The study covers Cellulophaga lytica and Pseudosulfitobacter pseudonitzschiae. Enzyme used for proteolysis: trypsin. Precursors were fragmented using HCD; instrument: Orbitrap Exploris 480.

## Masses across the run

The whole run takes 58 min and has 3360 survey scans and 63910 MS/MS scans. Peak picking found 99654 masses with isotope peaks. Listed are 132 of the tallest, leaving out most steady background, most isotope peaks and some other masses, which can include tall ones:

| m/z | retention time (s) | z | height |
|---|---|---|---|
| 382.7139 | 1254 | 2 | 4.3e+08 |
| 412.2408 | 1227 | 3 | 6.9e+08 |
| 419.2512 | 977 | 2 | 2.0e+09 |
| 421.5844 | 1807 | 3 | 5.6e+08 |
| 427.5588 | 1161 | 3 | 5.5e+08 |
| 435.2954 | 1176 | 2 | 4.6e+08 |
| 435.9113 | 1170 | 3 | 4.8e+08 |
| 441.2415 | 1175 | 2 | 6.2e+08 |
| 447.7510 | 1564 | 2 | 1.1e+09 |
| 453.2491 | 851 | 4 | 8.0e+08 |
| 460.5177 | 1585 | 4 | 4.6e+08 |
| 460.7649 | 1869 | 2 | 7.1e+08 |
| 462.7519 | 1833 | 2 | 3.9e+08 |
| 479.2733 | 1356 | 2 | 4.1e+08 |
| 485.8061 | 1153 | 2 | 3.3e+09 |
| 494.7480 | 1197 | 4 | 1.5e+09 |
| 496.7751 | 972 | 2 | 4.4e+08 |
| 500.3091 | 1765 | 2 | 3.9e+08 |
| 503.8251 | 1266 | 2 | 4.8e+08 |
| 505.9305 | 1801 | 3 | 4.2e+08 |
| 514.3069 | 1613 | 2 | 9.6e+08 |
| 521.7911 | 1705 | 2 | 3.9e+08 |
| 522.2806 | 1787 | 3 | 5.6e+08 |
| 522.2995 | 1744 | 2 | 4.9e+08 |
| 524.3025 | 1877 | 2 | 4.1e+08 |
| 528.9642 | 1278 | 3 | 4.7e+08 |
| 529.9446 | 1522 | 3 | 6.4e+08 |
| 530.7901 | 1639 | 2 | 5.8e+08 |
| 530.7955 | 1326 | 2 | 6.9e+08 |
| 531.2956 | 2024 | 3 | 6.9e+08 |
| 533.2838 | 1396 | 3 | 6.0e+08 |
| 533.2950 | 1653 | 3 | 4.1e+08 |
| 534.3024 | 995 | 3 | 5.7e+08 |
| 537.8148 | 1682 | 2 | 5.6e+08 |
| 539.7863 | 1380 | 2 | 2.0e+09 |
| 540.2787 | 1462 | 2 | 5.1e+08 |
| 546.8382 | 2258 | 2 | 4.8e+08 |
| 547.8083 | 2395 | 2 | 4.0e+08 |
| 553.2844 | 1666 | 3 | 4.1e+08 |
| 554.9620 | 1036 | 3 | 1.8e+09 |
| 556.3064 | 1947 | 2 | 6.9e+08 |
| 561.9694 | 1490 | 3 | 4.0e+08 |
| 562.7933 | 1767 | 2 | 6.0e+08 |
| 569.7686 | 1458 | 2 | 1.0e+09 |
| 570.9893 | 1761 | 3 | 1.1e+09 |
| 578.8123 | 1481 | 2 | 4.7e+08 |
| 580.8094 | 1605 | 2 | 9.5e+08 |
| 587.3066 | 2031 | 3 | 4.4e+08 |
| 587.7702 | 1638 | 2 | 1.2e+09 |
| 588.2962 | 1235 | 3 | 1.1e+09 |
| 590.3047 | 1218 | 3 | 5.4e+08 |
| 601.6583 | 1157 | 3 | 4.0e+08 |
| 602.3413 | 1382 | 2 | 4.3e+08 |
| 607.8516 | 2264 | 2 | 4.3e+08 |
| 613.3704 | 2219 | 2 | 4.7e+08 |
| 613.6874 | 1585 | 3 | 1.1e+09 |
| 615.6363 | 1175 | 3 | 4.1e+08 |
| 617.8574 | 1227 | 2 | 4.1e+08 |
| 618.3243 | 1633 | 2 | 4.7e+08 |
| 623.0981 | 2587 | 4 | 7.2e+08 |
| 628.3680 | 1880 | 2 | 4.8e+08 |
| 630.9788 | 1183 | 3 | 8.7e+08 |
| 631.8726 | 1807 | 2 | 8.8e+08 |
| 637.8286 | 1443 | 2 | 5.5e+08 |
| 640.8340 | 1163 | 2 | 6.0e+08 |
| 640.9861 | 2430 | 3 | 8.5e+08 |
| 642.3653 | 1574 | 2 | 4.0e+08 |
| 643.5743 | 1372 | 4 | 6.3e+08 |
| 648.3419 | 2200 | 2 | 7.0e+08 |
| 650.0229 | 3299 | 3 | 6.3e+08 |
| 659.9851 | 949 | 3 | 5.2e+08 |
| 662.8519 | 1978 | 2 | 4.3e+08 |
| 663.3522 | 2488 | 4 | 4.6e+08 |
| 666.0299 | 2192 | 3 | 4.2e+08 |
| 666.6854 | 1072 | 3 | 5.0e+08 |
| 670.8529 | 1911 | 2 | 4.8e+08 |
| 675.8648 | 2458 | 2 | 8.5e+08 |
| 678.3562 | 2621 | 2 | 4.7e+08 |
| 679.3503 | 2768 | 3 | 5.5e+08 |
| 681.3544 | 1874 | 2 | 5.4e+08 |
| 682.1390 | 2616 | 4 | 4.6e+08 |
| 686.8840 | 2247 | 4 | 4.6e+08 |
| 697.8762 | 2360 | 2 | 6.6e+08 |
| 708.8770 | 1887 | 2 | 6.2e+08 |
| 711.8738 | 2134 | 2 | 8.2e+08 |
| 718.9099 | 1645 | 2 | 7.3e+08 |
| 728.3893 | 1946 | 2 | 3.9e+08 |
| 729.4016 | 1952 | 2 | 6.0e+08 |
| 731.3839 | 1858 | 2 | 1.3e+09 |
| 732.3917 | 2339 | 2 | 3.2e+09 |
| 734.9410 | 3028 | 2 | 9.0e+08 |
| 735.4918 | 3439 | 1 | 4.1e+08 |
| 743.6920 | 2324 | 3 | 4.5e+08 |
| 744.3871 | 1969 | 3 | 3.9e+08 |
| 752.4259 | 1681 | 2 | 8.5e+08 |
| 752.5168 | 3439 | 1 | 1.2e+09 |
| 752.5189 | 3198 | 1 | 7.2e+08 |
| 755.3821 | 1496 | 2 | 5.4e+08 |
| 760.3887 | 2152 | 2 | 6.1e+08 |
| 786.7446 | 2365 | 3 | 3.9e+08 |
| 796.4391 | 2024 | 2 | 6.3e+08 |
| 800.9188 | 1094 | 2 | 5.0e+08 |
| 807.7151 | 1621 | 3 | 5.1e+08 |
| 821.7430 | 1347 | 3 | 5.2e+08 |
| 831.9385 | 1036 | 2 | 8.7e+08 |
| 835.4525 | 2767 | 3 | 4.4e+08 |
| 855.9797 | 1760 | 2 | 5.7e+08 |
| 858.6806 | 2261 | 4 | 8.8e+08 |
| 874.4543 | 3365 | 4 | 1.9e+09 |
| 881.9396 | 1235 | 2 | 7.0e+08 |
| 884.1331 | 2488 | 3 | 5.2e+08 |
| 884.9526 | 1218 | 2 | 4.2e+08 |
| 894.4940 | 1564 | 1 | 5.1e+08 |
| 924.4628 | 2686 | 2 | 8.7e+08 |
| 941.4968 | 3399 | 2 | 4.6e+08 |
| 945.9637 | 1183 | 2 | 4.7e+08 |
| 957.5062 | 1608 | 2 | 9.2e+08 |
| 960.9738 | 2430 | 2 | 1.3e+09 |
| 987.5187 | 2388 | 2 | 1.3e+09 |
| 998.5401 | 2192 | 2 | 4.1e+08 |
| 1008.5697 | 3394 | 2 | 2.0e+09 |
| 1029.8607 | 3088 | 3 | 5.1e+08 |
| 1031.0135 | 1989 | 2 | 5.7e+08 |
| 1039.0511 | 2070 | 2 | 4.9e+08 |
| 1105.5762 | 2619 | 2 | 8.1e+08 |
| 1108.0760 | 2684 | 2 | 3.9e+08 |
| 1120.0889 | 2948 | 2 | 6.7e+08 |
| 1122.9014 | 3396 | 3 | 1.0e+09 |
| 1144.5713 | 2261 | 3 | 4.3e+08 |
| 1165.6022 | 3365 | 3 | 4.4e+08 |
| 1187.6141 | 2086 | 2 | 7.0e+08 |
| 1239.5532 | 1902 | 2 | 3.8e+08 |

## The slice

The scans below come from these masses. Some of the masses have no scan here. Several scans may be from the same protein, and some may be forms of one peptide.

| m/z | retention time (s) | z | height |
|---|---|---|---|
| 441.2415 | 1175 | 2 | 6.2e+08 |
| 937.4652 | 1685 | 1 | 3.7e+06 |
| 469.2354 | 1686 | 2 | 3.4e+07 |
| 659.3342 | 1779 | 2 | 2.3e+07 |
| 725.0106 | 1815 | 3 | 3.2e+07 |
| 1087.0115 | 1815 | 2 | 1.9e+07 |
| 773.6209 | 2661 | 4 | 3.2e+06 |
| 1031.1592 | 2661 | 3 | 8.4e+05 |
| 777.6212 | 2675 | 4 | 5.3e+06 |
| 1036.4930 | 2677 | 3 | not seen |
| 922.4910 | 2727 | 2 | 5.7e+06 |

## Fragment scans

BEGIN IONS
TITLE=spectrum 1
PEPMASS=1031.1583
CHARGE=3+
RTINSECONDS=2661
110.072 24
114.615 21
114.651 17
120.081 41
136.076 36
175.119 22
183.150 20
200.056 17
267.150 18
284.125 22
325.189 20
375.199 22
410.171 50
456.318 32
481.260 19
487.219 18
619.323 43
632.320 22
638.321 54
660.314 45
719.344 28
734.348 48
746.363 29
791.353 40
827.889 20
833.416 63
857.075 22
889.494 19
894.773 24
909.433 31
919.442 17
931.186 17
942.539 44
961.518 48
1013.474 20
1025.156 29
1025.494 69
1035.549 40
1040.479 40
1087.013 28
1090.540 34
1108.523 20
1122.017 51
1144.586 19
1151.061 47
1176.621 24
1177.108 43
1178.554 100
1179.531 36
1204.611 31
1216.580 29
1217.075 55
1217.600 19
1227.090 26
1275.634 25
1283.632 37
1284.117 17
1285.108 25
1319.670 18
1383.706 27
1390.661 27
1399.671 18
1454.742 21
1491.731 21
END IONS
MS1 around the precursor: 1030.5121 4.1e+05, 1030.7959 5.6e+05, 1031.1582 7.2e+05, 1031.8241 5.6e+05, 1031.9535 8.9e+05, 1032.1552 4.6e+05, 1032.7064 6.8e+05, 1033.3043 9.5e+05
Possible peptides:
  FFDLHMKFEELYTDANEKVDMIAER	99%
Peak labels: y1 (175.119), y3 (375.199), y5 (619.323), y6 (734.348), y7 (833.416), y8 (961.518), y8(2+) (481.260), y9 (1090.540), y10 (1204.611), y11 (1275.634), y11(2+) (638.321), y12 (1390.661), y13 (1491.731), y13(2+) (746.363), y14(2+) (827.889), y17(2+) (1013.474), y18(2+) (1087.013), y19(2+) (1151.061), y20(2+) (1216.580), y21(2+) (1285.108), y22(3+) (894.773), b3 (410.171), b5 (660.314), b6 (791.353), b7 (919.442), b11(2+) (719.344), a2 (267.150), a5 (632.320), prec-H2O(3+) (1025.156), prec-NH3(3+) (1025.494), H immonium (110.072), F immonium (120.081), Y immonium (136.076), y20(2+) isotope (1217.075)

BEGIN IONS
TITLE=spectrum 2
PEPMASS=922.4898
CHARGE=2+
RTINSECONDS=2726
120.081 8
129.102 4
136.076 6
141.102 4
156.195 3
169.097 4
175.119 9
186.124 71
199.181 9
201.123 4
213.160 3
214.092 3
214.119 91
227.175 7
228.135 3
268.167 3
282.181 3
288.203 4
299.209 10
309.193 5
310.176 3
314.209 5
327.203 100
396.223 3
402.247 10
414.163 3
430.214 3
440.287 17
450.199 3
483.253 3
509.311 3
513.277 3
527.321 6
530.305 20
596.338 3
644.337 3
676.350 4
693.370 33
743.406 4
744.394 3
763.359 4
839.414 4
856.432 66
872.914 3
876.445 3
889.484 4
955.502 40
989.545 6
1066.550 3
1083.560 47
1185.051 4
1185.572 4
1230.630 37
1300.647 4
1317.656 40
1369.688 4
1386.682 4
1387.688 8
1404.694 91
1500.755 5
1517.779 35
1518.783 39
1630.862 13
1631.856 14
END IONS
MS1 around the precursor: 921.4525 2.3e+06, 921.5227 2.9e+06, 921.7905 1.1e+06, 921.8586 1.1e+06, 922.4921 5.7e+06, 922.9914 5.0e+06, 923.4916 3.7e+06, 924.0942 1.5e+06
Possible peptides:
  NVLLSSFQVYYQNLR	99%
Peak labels: y1 (175.119), y2 (288.203), y3 (402.247), y4 (530.305), y5 (693.370), y6 (856.432), y7 (955.502), y8 (1083.560), y9 (1230.630), y10 (1317.656), y11 (1404.694), y12 (1517.779), y13 (1630.862), b2 (214.119), b3 (327.203), b4 (440.287), b5 (527.321), b8 (889.484), y4-NH3 (513.277), y6-NH3 (839.414), y11-H2O (1386.682), y12-NH3 (1500.755), b3-H2O (309.193), b3-NH3 (310.176), b5-H2O (509.311), b6-H2O (596.338), b7-H2O (743.406), b7-NH3 (744.394), a2 (186.124), a3 (299.209), int(LL-CO) (199.181), int(LS) (201.123), int(VL) (213.160), int(LL) (227.175), int(QV) (228.135), int(LLS) (314.209), int(SSFQ) (450.199), F immonium (120.081), Y immonium (136.076), y12 isotope (1518.783), y13 isotope (1631.856)

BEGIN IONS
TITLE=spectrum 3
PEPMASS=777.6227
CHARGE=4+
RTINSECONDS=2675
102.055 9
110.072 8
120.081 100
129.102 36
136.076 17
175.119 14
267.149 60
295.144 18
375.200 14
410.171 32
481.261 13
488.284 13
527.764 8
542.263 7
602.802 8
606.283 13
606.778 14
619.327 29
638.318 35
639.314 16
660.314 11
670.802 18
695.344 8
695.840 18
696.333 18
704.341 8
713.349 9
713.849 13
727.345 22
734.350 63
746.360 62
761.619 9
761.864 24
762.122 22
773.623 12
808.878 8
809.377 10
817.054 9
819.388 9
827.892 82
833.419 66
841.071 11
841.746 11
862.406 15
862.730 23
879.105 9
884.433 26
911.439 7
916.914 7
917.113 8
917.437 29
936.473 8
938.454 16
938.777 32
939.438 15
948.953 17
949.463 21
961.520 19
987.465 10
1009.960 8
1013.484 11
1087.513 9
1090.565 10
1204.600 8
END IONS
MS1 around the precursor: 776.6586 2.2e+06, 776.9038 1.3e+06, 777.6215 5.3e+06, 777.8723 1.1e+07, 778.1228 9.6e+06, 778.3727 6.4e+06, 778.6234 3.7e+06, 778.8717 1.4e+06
Relative to scan 1, the neutral mass is about 16.01 Da heavier. Recurring here: that scan's y8, y8(2+), y9, y10, y11(2+), y13(2+), y14(2+) and y17(2+). Shifted by that mass, divided by the ion's charge: that scan's b11(2+) to 727.345.
Possible peptides:
  FFDLHM(+15.99)KFEELYTDANEKVDMIAER	99%
Peak labels: y1 (175.119), y3 (375.200), y4 (488.284), y5 (619.327), y6 (734.350), y7 (833.419), y8 (961.520), y8(2+) (481.261), y9 (1090.565), y10 (1204.600), y10(2+) (602.802), y11(2+) (638.318), y12(2+) (695.840), y13(2+) (746.360), y14(2+) (827.892), y15(2+) (884.433), y16(2+) (948.953), y17(2+) (1013.484), y21(3+) (862.406), y24(3+) (987.465), b2 (295.144), b3 (410.171), b5 (660.314), b9(2+) (606.283), b10(2+) (670.802), b11(2+) (727.345), b12(2+) (808.878), b14(2+) (916.914), b7-H2O (917.437), a2 (267.149), prec-CH4SO(4+) (761.619), E immonium (102.055), H immonium (110.072), F immonium (120.081), Y immonium (136.076), prec-CH4SO(4+) isotope (761.864), b12(2+) isotope (809.377), y16(2+) isotope (949.463)

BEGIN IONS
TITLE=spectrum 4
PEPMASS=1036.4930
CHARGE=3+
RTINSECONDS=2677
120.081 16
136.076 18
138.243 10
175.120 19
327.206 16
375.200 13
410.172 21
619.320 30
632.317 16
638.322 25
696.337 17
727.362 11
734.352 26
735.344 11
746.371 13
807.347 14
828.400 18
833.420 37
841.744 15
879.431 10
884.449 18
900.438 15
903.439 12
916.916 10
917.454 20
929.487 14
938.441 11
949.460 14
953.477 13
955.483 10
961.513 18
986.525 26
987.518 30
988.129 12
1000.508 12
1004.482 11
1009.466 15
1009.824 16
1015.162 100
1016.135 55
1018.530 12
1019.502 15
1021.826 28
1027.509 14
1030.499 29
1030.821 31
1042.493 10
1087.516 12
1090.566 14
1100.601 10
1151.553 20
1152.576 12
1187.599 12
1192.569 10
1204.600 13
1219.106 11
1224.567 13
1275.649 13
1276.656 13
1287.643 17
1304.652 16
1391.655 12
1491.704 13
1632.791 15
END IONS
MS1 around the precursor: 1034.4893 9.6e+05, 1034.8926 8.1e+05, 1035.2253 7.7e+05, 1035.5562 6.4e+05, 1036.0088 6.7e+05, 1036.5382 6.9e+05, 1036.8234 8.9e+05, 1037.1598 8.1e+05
Same neutral mass as scan 3, in a different charge state and at about the same time. The peaks in common include scan 3's y6, y7, y8, y9, y10, y11(2+), y13(2+) and y15(2+).
Possible peptides:
  FFDLHM(+15.99)KFEELYTDANEKVDMIAER	99%
Peak labels: y1 (175.120), y3 (375.200), y5 (619.320), y6 (734.352), y7 (833.420), y8 (961.513), y9 (1090.566), y10 (1204.600), y11 (1275.649), y11(2+) (638.322), y13 (1491.704), y13(2+) (746.371), y15(2+) (884.449), y20(2+) (1224.567), y23(3+) (938.441), b3 (410.172), b6 (807.347), b14(2+) (916.916), b16(2+) (1009.466), y17-H2O(2+) (1004.482), prec-CH4SO(3+) (1015.162), prec-H2O(3+) (1030.499), prec-NH3(3+) (1030.821), F immonium (120.081), Y immonium (136.076), y11 isotope (1276.656)

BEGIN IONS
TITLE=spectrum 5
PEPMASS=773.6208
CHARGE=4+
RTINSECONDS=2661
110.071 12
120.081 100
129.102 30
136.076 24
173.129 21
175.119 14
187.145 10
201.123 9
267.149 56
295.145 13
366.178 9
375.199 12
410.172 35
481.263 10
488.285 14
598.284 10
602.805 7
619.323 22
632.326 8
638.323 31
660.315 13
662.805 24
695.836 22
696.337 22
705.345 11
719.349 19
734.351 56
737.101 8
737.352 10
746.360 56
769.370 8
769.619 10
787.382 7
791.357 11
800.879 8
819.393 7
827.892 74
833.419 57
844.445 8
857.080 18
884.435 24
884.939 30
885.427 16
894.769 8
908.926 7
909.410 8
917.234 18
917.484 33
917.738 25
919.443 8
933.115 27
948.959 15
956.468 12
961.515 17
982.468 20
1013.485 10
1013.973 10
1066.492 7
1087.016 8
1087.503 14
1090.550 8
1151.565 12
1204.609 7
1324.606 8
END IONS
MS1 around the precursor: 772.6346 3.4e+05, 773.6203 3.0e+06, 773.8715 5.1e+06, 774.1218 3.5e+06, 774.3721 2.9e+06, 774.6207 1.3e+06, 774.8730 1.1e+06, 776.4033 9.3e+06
The same neutral mass as scan 1, in a different charge state and at about the same time. Recurring here: scan 1's y9, y10, y11(2+), y13(2+), y14(2+), y17(2+), y18(2+) and y22(3+).
Possible peptides:
  FFDLHMKFEELYTDANEKVDMIAER	99%
Peak labels: y1 (175.119), y3 (375.199), y4 (488.285), y5 (619.323), y6 (734.351), y7 (833.419), y8 (961.515), y8(2+) (481.263), y9 (1090.550), y10 (1204.609), y10(2+) (602.805), y11(2+) (638.323), y12(2+) (695.836), y13(2+) (746.360), y14(2+) (827.892), y15(2+) (884.435), y16(2+) (948.959), y17(2+) (1013.485), y18(2+) (1087.016), y21(3+) (857.080), y22(3+) (894.769), y23(3+) (933.115), b2 (295.145), b3 (410.172), b5 (660.315), b6 (791.357), b7 (919.443), b9(2+) (598.284), b10 (1324.606), b10(2+) (662.805), b11(2+) (719.349), b12(2+) (800.879), b14(2+) (908.926), y13-H2O(2+) (737.352), a2 (267.149), prec-NH3(4+) (769.370), int(DLH) (366.178), H immonium (110.071), F immonium (120.081), Y immonium (136.076), y12(2+) isotope (696.337), prec-NH3(4+) isotope (769.619), y15(2+) isotope (884.939)

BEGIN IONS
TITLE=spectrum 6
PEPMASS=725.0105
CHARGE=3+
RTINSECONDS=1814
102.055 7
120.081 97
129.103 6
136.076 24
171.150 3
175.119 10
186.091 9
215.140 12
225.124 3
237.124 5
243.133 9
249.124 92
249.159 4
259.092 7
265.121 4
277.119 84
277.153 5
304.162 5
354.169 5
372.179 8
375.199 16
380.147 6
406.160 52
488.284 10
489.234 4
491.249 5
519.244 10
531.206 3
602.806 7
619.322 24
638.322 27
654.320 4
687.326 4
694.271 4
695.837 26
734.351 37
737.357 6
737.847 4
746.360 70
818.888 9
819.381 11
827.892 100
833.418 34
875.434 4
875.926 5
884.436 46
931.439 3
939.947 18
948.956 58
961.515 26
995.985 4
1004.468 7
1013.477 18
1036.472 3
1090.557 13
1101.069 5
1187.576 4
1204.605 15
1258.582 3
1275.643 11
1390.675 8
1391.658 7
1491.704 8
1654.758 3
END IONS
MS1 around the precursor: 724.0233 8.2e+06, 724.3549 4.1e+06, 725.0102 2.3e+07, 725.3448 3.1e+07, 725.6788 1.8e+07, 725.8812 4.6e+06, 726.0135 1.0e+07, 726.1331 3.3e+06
Relative to scan 1, the neutral mass is about 918.44 Da lighter. The peaks in common include that scan's y10, y11, y11(2+), y12, y13, y13(2+), y14(2+) and y17(2+).
Possible peptides:
  FEELYTDANEKVDMIAER	99%
Peak labels: y1 (175.119), y2 (304.162), y3 (375.199), y4 (488.284), y5 (619.322), y6 (734.351), y7 (833.418), y8 (961.515), y9 (1090.557), y10 (1204.605), y10(2+) (602.806), y11 (1275.643), y11(2+) (638.322), y12 (1390.675), y12(2+) (695.837), y13 (1491.704), y13(2+) (746.360), y14(2+) (827.892), y15(2+) (884.436), y16(2+) (948.956), y17(2+) (1013.477), b2 (277.119), b3 (406.160), b4 (519.244), y10-NH3 (1187.576), y12-NH3(2+) (687.326), y13-H2O(2+) (737.357), y13-NH3(2+) (737.847), y14-H2O(2+) (818.888), y14-NH3(2+) (819.381), y15-H2O(2+) (875.434), y15-NH3(2+) (875.926), y16-H2O(2+) (939.947), y17-H2O(2+) (1004.468), a2 (249.124), a4 (491.249), int(EL-CO) (215.140), int(EL-H2O) (225.124), int(YT-CO) (237.124), int(EL) (243.133), int(LY-CO) (249.159), int(EE) (259.092), int(YT) (265.121), int(LY) (277.153), int(EEL-H2O) (354.169), int(EEL) (372.179), int(YTD) (380.147), E immonium (102.055), F immonium (120.081), Y immonium (136.076)

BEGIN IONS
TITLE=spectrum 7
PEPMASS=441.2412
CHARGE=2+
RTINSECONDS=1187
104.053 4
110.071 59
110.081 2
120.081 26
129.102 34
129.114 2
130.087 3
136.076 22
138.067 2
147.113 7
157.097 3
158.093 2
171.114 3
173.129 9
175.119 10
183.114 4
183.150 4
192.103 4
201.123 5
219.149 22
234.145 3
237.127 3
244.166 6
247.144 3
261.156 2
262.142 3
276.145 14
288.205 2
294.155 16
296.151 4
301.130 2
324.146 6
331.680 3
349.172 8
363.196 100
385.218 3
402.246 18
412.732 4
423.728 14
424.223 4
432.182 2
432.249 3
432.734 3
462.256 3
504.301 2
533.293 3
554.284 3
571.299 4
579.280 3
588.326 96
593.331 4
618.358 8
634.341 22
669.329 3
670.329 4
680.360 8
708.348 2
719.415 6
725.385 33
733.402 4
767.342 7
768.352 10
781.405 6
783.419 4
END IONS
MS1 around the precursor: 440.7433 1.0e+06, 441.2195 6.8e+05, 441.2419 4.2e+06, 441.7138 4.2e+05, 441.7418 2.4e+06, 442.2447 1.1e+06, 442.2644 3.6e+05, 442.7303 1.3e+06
Possible peptides:
  GVHWNIR	99%
Peak labels: y1 (175.119), y2 (288.205), y3 (402.246), y4 (588.326), y5 (725.385), y5(2+) (363.196), y6(2+) (412.732), b2 (157.097), b3 (294.155), y1-NH3 (158.093), y3-NH3 (385.218), y4-NH3 (571.299), b3-H2O (276.145), a2 (129.102), int(HW-CO) (296.151), int(WN) (301.130), int(HW) (324.146), H immonium (110.071), R immonium (129.114)

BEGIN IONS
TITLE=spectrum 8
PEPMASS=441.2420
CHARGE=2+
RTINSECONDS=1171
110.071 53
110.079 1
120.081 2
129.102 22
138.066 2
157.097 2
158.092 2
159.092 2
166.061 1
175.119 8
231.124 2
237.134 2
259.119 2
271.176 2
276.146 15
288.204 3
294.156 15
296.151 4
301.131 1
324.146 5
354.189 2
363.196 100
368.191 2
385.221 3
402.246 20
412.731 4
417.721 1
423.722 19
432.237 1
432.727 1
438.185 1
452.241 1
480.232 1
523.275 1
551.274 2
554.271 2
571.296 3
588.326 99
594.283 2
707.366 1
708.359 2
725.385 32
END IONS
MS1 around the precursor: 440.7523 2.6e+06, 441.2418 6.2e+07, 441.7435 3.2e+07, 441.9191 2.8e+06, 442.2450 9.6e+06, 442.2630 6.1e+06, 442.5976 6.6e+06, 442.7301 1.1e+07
The same precursor as scan 7 and at about the same time. Shared peaks include scan 7's b3, y1, y2, y3, y4, y5, y5(2+) and y6(2+).
Possible peptides:
  GVHWNIR	99%
Peak labels: y1 (175.119), y2 (288.204), y3 (402.246), y4 (588.326), y5 (725.385), y5(2+) (363.196), y6(2+) (412.731), b2 (157.097), b3 (294.156), b4 (480.232), b5 (594.283), b6 (707.366), b6(2+) (354.189), y1-NH3 (158.092), y2-NH3 (271.176), y3-NH3 (385.221), y4-NH3 (571.296), y5-NH3 (708.359), b3-H2O (276.146), a2 (129.102), a4 (452.241), prec-H2O(2+) (432.237), prec-NH3(2+) (432.727), int(VH) (237.134), int(HW-CO) (296.151), int(WN) (301.131), int(HW) (324.146), int(HWN) (438.185), int(HWNI) (551.274), H immonium (110.071), W immonium (159.092)

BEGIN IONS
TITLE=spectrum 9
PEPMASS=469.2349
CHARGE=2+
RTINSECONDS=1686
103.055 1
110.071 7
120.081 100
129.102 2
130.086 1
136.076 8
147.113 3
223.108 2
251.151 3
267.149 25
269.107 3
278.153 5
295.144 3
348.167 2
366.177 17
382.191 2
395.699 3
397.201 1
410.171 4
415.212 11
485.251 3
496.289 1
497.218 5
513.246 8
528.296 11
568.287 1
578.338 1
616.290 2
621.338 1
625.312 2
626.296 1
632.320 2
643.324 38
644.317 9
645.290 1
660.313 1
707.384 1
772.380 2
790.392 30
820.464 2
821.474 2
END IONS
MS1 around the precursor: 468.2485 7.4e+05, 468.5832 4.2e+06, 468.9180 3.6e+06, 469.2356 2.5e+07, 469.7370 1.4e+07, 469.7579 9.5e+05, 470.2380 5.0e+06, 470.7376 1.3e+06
Against scan 5, the neutral mass is about 2154.00 Da lighter. Recurring here: that scan's b2, b3 and b5.
Possible peptides:
  FFDLHMK	99%
Peak labels: y1 (147.113), y2 (278.153), y3 (415.212), y4 (528.296), y5 (643.324), y6 (790.392), y6(2+) (395.699), b2 (295.144), b3 (410.171), b5 (660.313), y1-H2O (129.102), y1-NH3 (130.086), y3-H2O (397.201), y5-H2O (625.312), y5-NH3 (626.296), y6-H2O (772.380), a2 (267.149), a5 (632.320), int(LH) (251.151), int(HM) (269.107), int(DLH) (366.177), int(LHM) (382.191), int(DLHM) (497.218), int(FDLH) (513.246), H immonium (110.071), F immonium (120.081)

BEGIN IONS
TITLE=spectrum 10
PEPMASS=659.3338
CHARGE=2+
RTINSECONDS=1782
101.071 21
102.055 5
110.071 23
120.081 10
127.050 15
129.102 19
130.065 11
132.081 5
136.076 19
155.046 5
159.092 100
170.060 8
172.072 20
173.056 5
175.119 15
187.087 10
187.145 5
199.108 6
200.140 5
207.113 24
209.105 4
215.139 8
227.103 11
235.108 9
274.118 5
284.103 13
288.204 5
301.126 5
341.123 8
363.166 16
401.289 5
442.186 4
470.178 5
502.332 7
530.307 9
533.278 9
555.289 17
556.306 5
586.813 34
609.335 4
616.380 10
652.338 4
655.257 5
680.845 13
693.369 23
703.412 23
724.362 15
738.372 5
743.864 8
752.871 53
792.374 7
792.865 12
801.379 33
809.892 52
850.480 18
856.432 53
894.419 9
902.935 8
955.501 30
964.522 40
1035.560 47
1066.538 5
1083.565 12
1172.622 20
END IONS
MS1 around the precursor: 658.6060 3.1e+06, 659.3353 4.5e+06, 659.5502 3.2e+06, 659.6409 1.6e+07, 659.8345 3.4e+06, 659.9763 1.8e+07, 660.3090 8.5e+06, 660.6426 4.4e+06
Compared with scan 2, this peptide measures about 526.31 Da lighter. Shared peaks include that scan's y1, y2, y4, y5, y6, y7 and y8. Shifted by that mass: that scan's b8 to 363.166 (b3 here).
Possible peptides:
  SFQVYYQNLR	99%
Peak labels: y1 (175.119), y2 (288.204), y4 (530.307), y5 (693.369), y6 (856.432), y7 (955.501), y8 (1083.565), b2 (235.108), b3 (363.166), y8-NH3 (1066.538), a2 (207.113), Q immonium (101.071), F immonium (120.081), Y immonium (136.076)

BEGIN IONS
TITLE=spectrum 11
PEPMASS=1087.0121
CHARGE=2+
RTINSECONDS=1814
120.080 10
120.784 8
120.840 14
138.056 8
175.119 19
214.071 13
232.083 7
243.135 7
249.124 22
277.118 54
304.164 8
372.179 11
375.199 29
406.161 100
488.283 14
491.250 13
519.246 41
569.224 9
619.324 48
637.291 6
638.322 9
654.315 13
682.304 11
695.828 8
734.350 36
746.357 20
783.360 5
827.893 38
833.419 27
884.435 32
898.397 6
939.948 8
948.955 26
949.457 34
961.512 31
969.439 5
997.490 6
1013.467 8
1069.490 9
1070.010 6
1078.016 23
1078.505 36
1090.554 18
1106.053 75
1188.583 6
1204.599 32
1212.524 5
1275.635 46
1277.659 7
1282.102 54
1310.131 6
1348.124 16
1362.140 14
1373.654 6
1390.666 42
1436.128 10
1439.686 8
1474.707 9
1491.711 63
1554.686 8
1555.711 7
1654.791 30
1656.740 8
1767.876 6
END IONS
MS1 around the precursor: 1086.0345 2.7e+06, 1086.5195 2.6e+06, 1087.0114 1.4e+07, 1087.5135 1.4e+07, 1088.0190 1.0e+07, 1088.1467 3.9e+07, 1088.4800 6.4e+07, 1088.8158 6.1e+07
The same neutral mass as scan 6, at another charge and at about the same time. Recurring here: that scan's y12, y12(2+), y13, y13(2+), y14(2+), y15(2+), y16(2+) and y17(2+).
Possible peptides:
  FEELYTDANEKVDMIAER	99%
Peak labels: y1 (175.119), y2 (304.164), y3 (375.199), y4 (488.283), y5 (619.324), y6 (734.350), y7 (833.419), y8 (961.512), y9 (1090.554), y10 (1204.599), y11 (1275.635), y11(2+) (638.322), y12 (1390.666), y12(2+) (695.828), y13 (1491.711), y13(2+) (746.357), y14 (1654.791), y14(2+) (827.893), y15 (1767.876), y15(2+) (884.435), y16(2+) (948.955), y17(2+) (1013.467), b2 (277.118), b3 (406.161), b4 (519.246), b5 (682.304), b6 (783.360), b12 (1439.686), b13 (1554.686), y12-NH3 (1373.654), y16-H2O(2+) (939.948), a2 (249.124), a4 (491.250), a5 (654.315), prec-H2O(2+) (1078.016), prec-NH3(2+) (1078.505), int(EL) (243.135), int(EEL) (372.179), F immonium (120.080), y16(2+) isotope (949.457)

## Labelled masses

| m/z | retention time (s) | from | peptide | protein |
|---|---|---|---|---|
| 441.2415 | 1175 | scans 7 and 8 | GVHWNIR | Ferritin Dps family protein (F0RI45) |
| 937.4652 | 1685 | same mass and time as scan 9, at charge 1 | FFDLHMK | Ferritin Dps family protein (F0RI45) |
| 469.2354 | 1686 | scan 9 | FFDLHMK | Ferritin Dps family protein (F0RI45) |
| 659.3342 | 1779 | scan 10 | SFQVYYQNLR | Ferritin Dps family protein (F0RI45) |
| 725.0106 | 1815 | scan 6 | FEELYTDANEKVDMIAER | Ferritin Dps family protein (F0RI45) |
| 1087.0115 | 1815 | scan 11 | FEELYTDANEKVDMIAER | Ferritin Dps family protein (F0RI45) |
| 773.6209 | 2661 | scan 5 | FFDLHMKFEELYTDANEKVDMIAER | Ferritin Dps family protein (F0RI45) |
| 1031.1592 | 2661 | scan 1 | FFDLHMKFEELYTDANEKVDMIAER | Ferritin Dps family protein (F0RI45) |
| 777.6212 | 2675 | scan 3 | FFDLHM(+15.99)KFEELYTDANEKVDMIAER | Ferritin Dps family protein (F0RI45) |
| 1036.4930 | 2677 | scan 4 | FFDLHM(+15.99)KFEELYTDANEKVDMIAER | Ferritin Dps family protein (F0RI45) |
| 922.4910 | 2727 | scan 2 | NVLLSSFQVYYQNLR | Ferritin Dps family protein (F0RI45) |

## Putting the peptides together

- Scans 1, 2, 3, 4, 5, 6, 7, 8, 9, 10 and 11: 6 peptides of Ferritin Dps family protein (Celly_2509, F0RI45). These scans cover residues 21-42 and 46-70 of its 157 residues.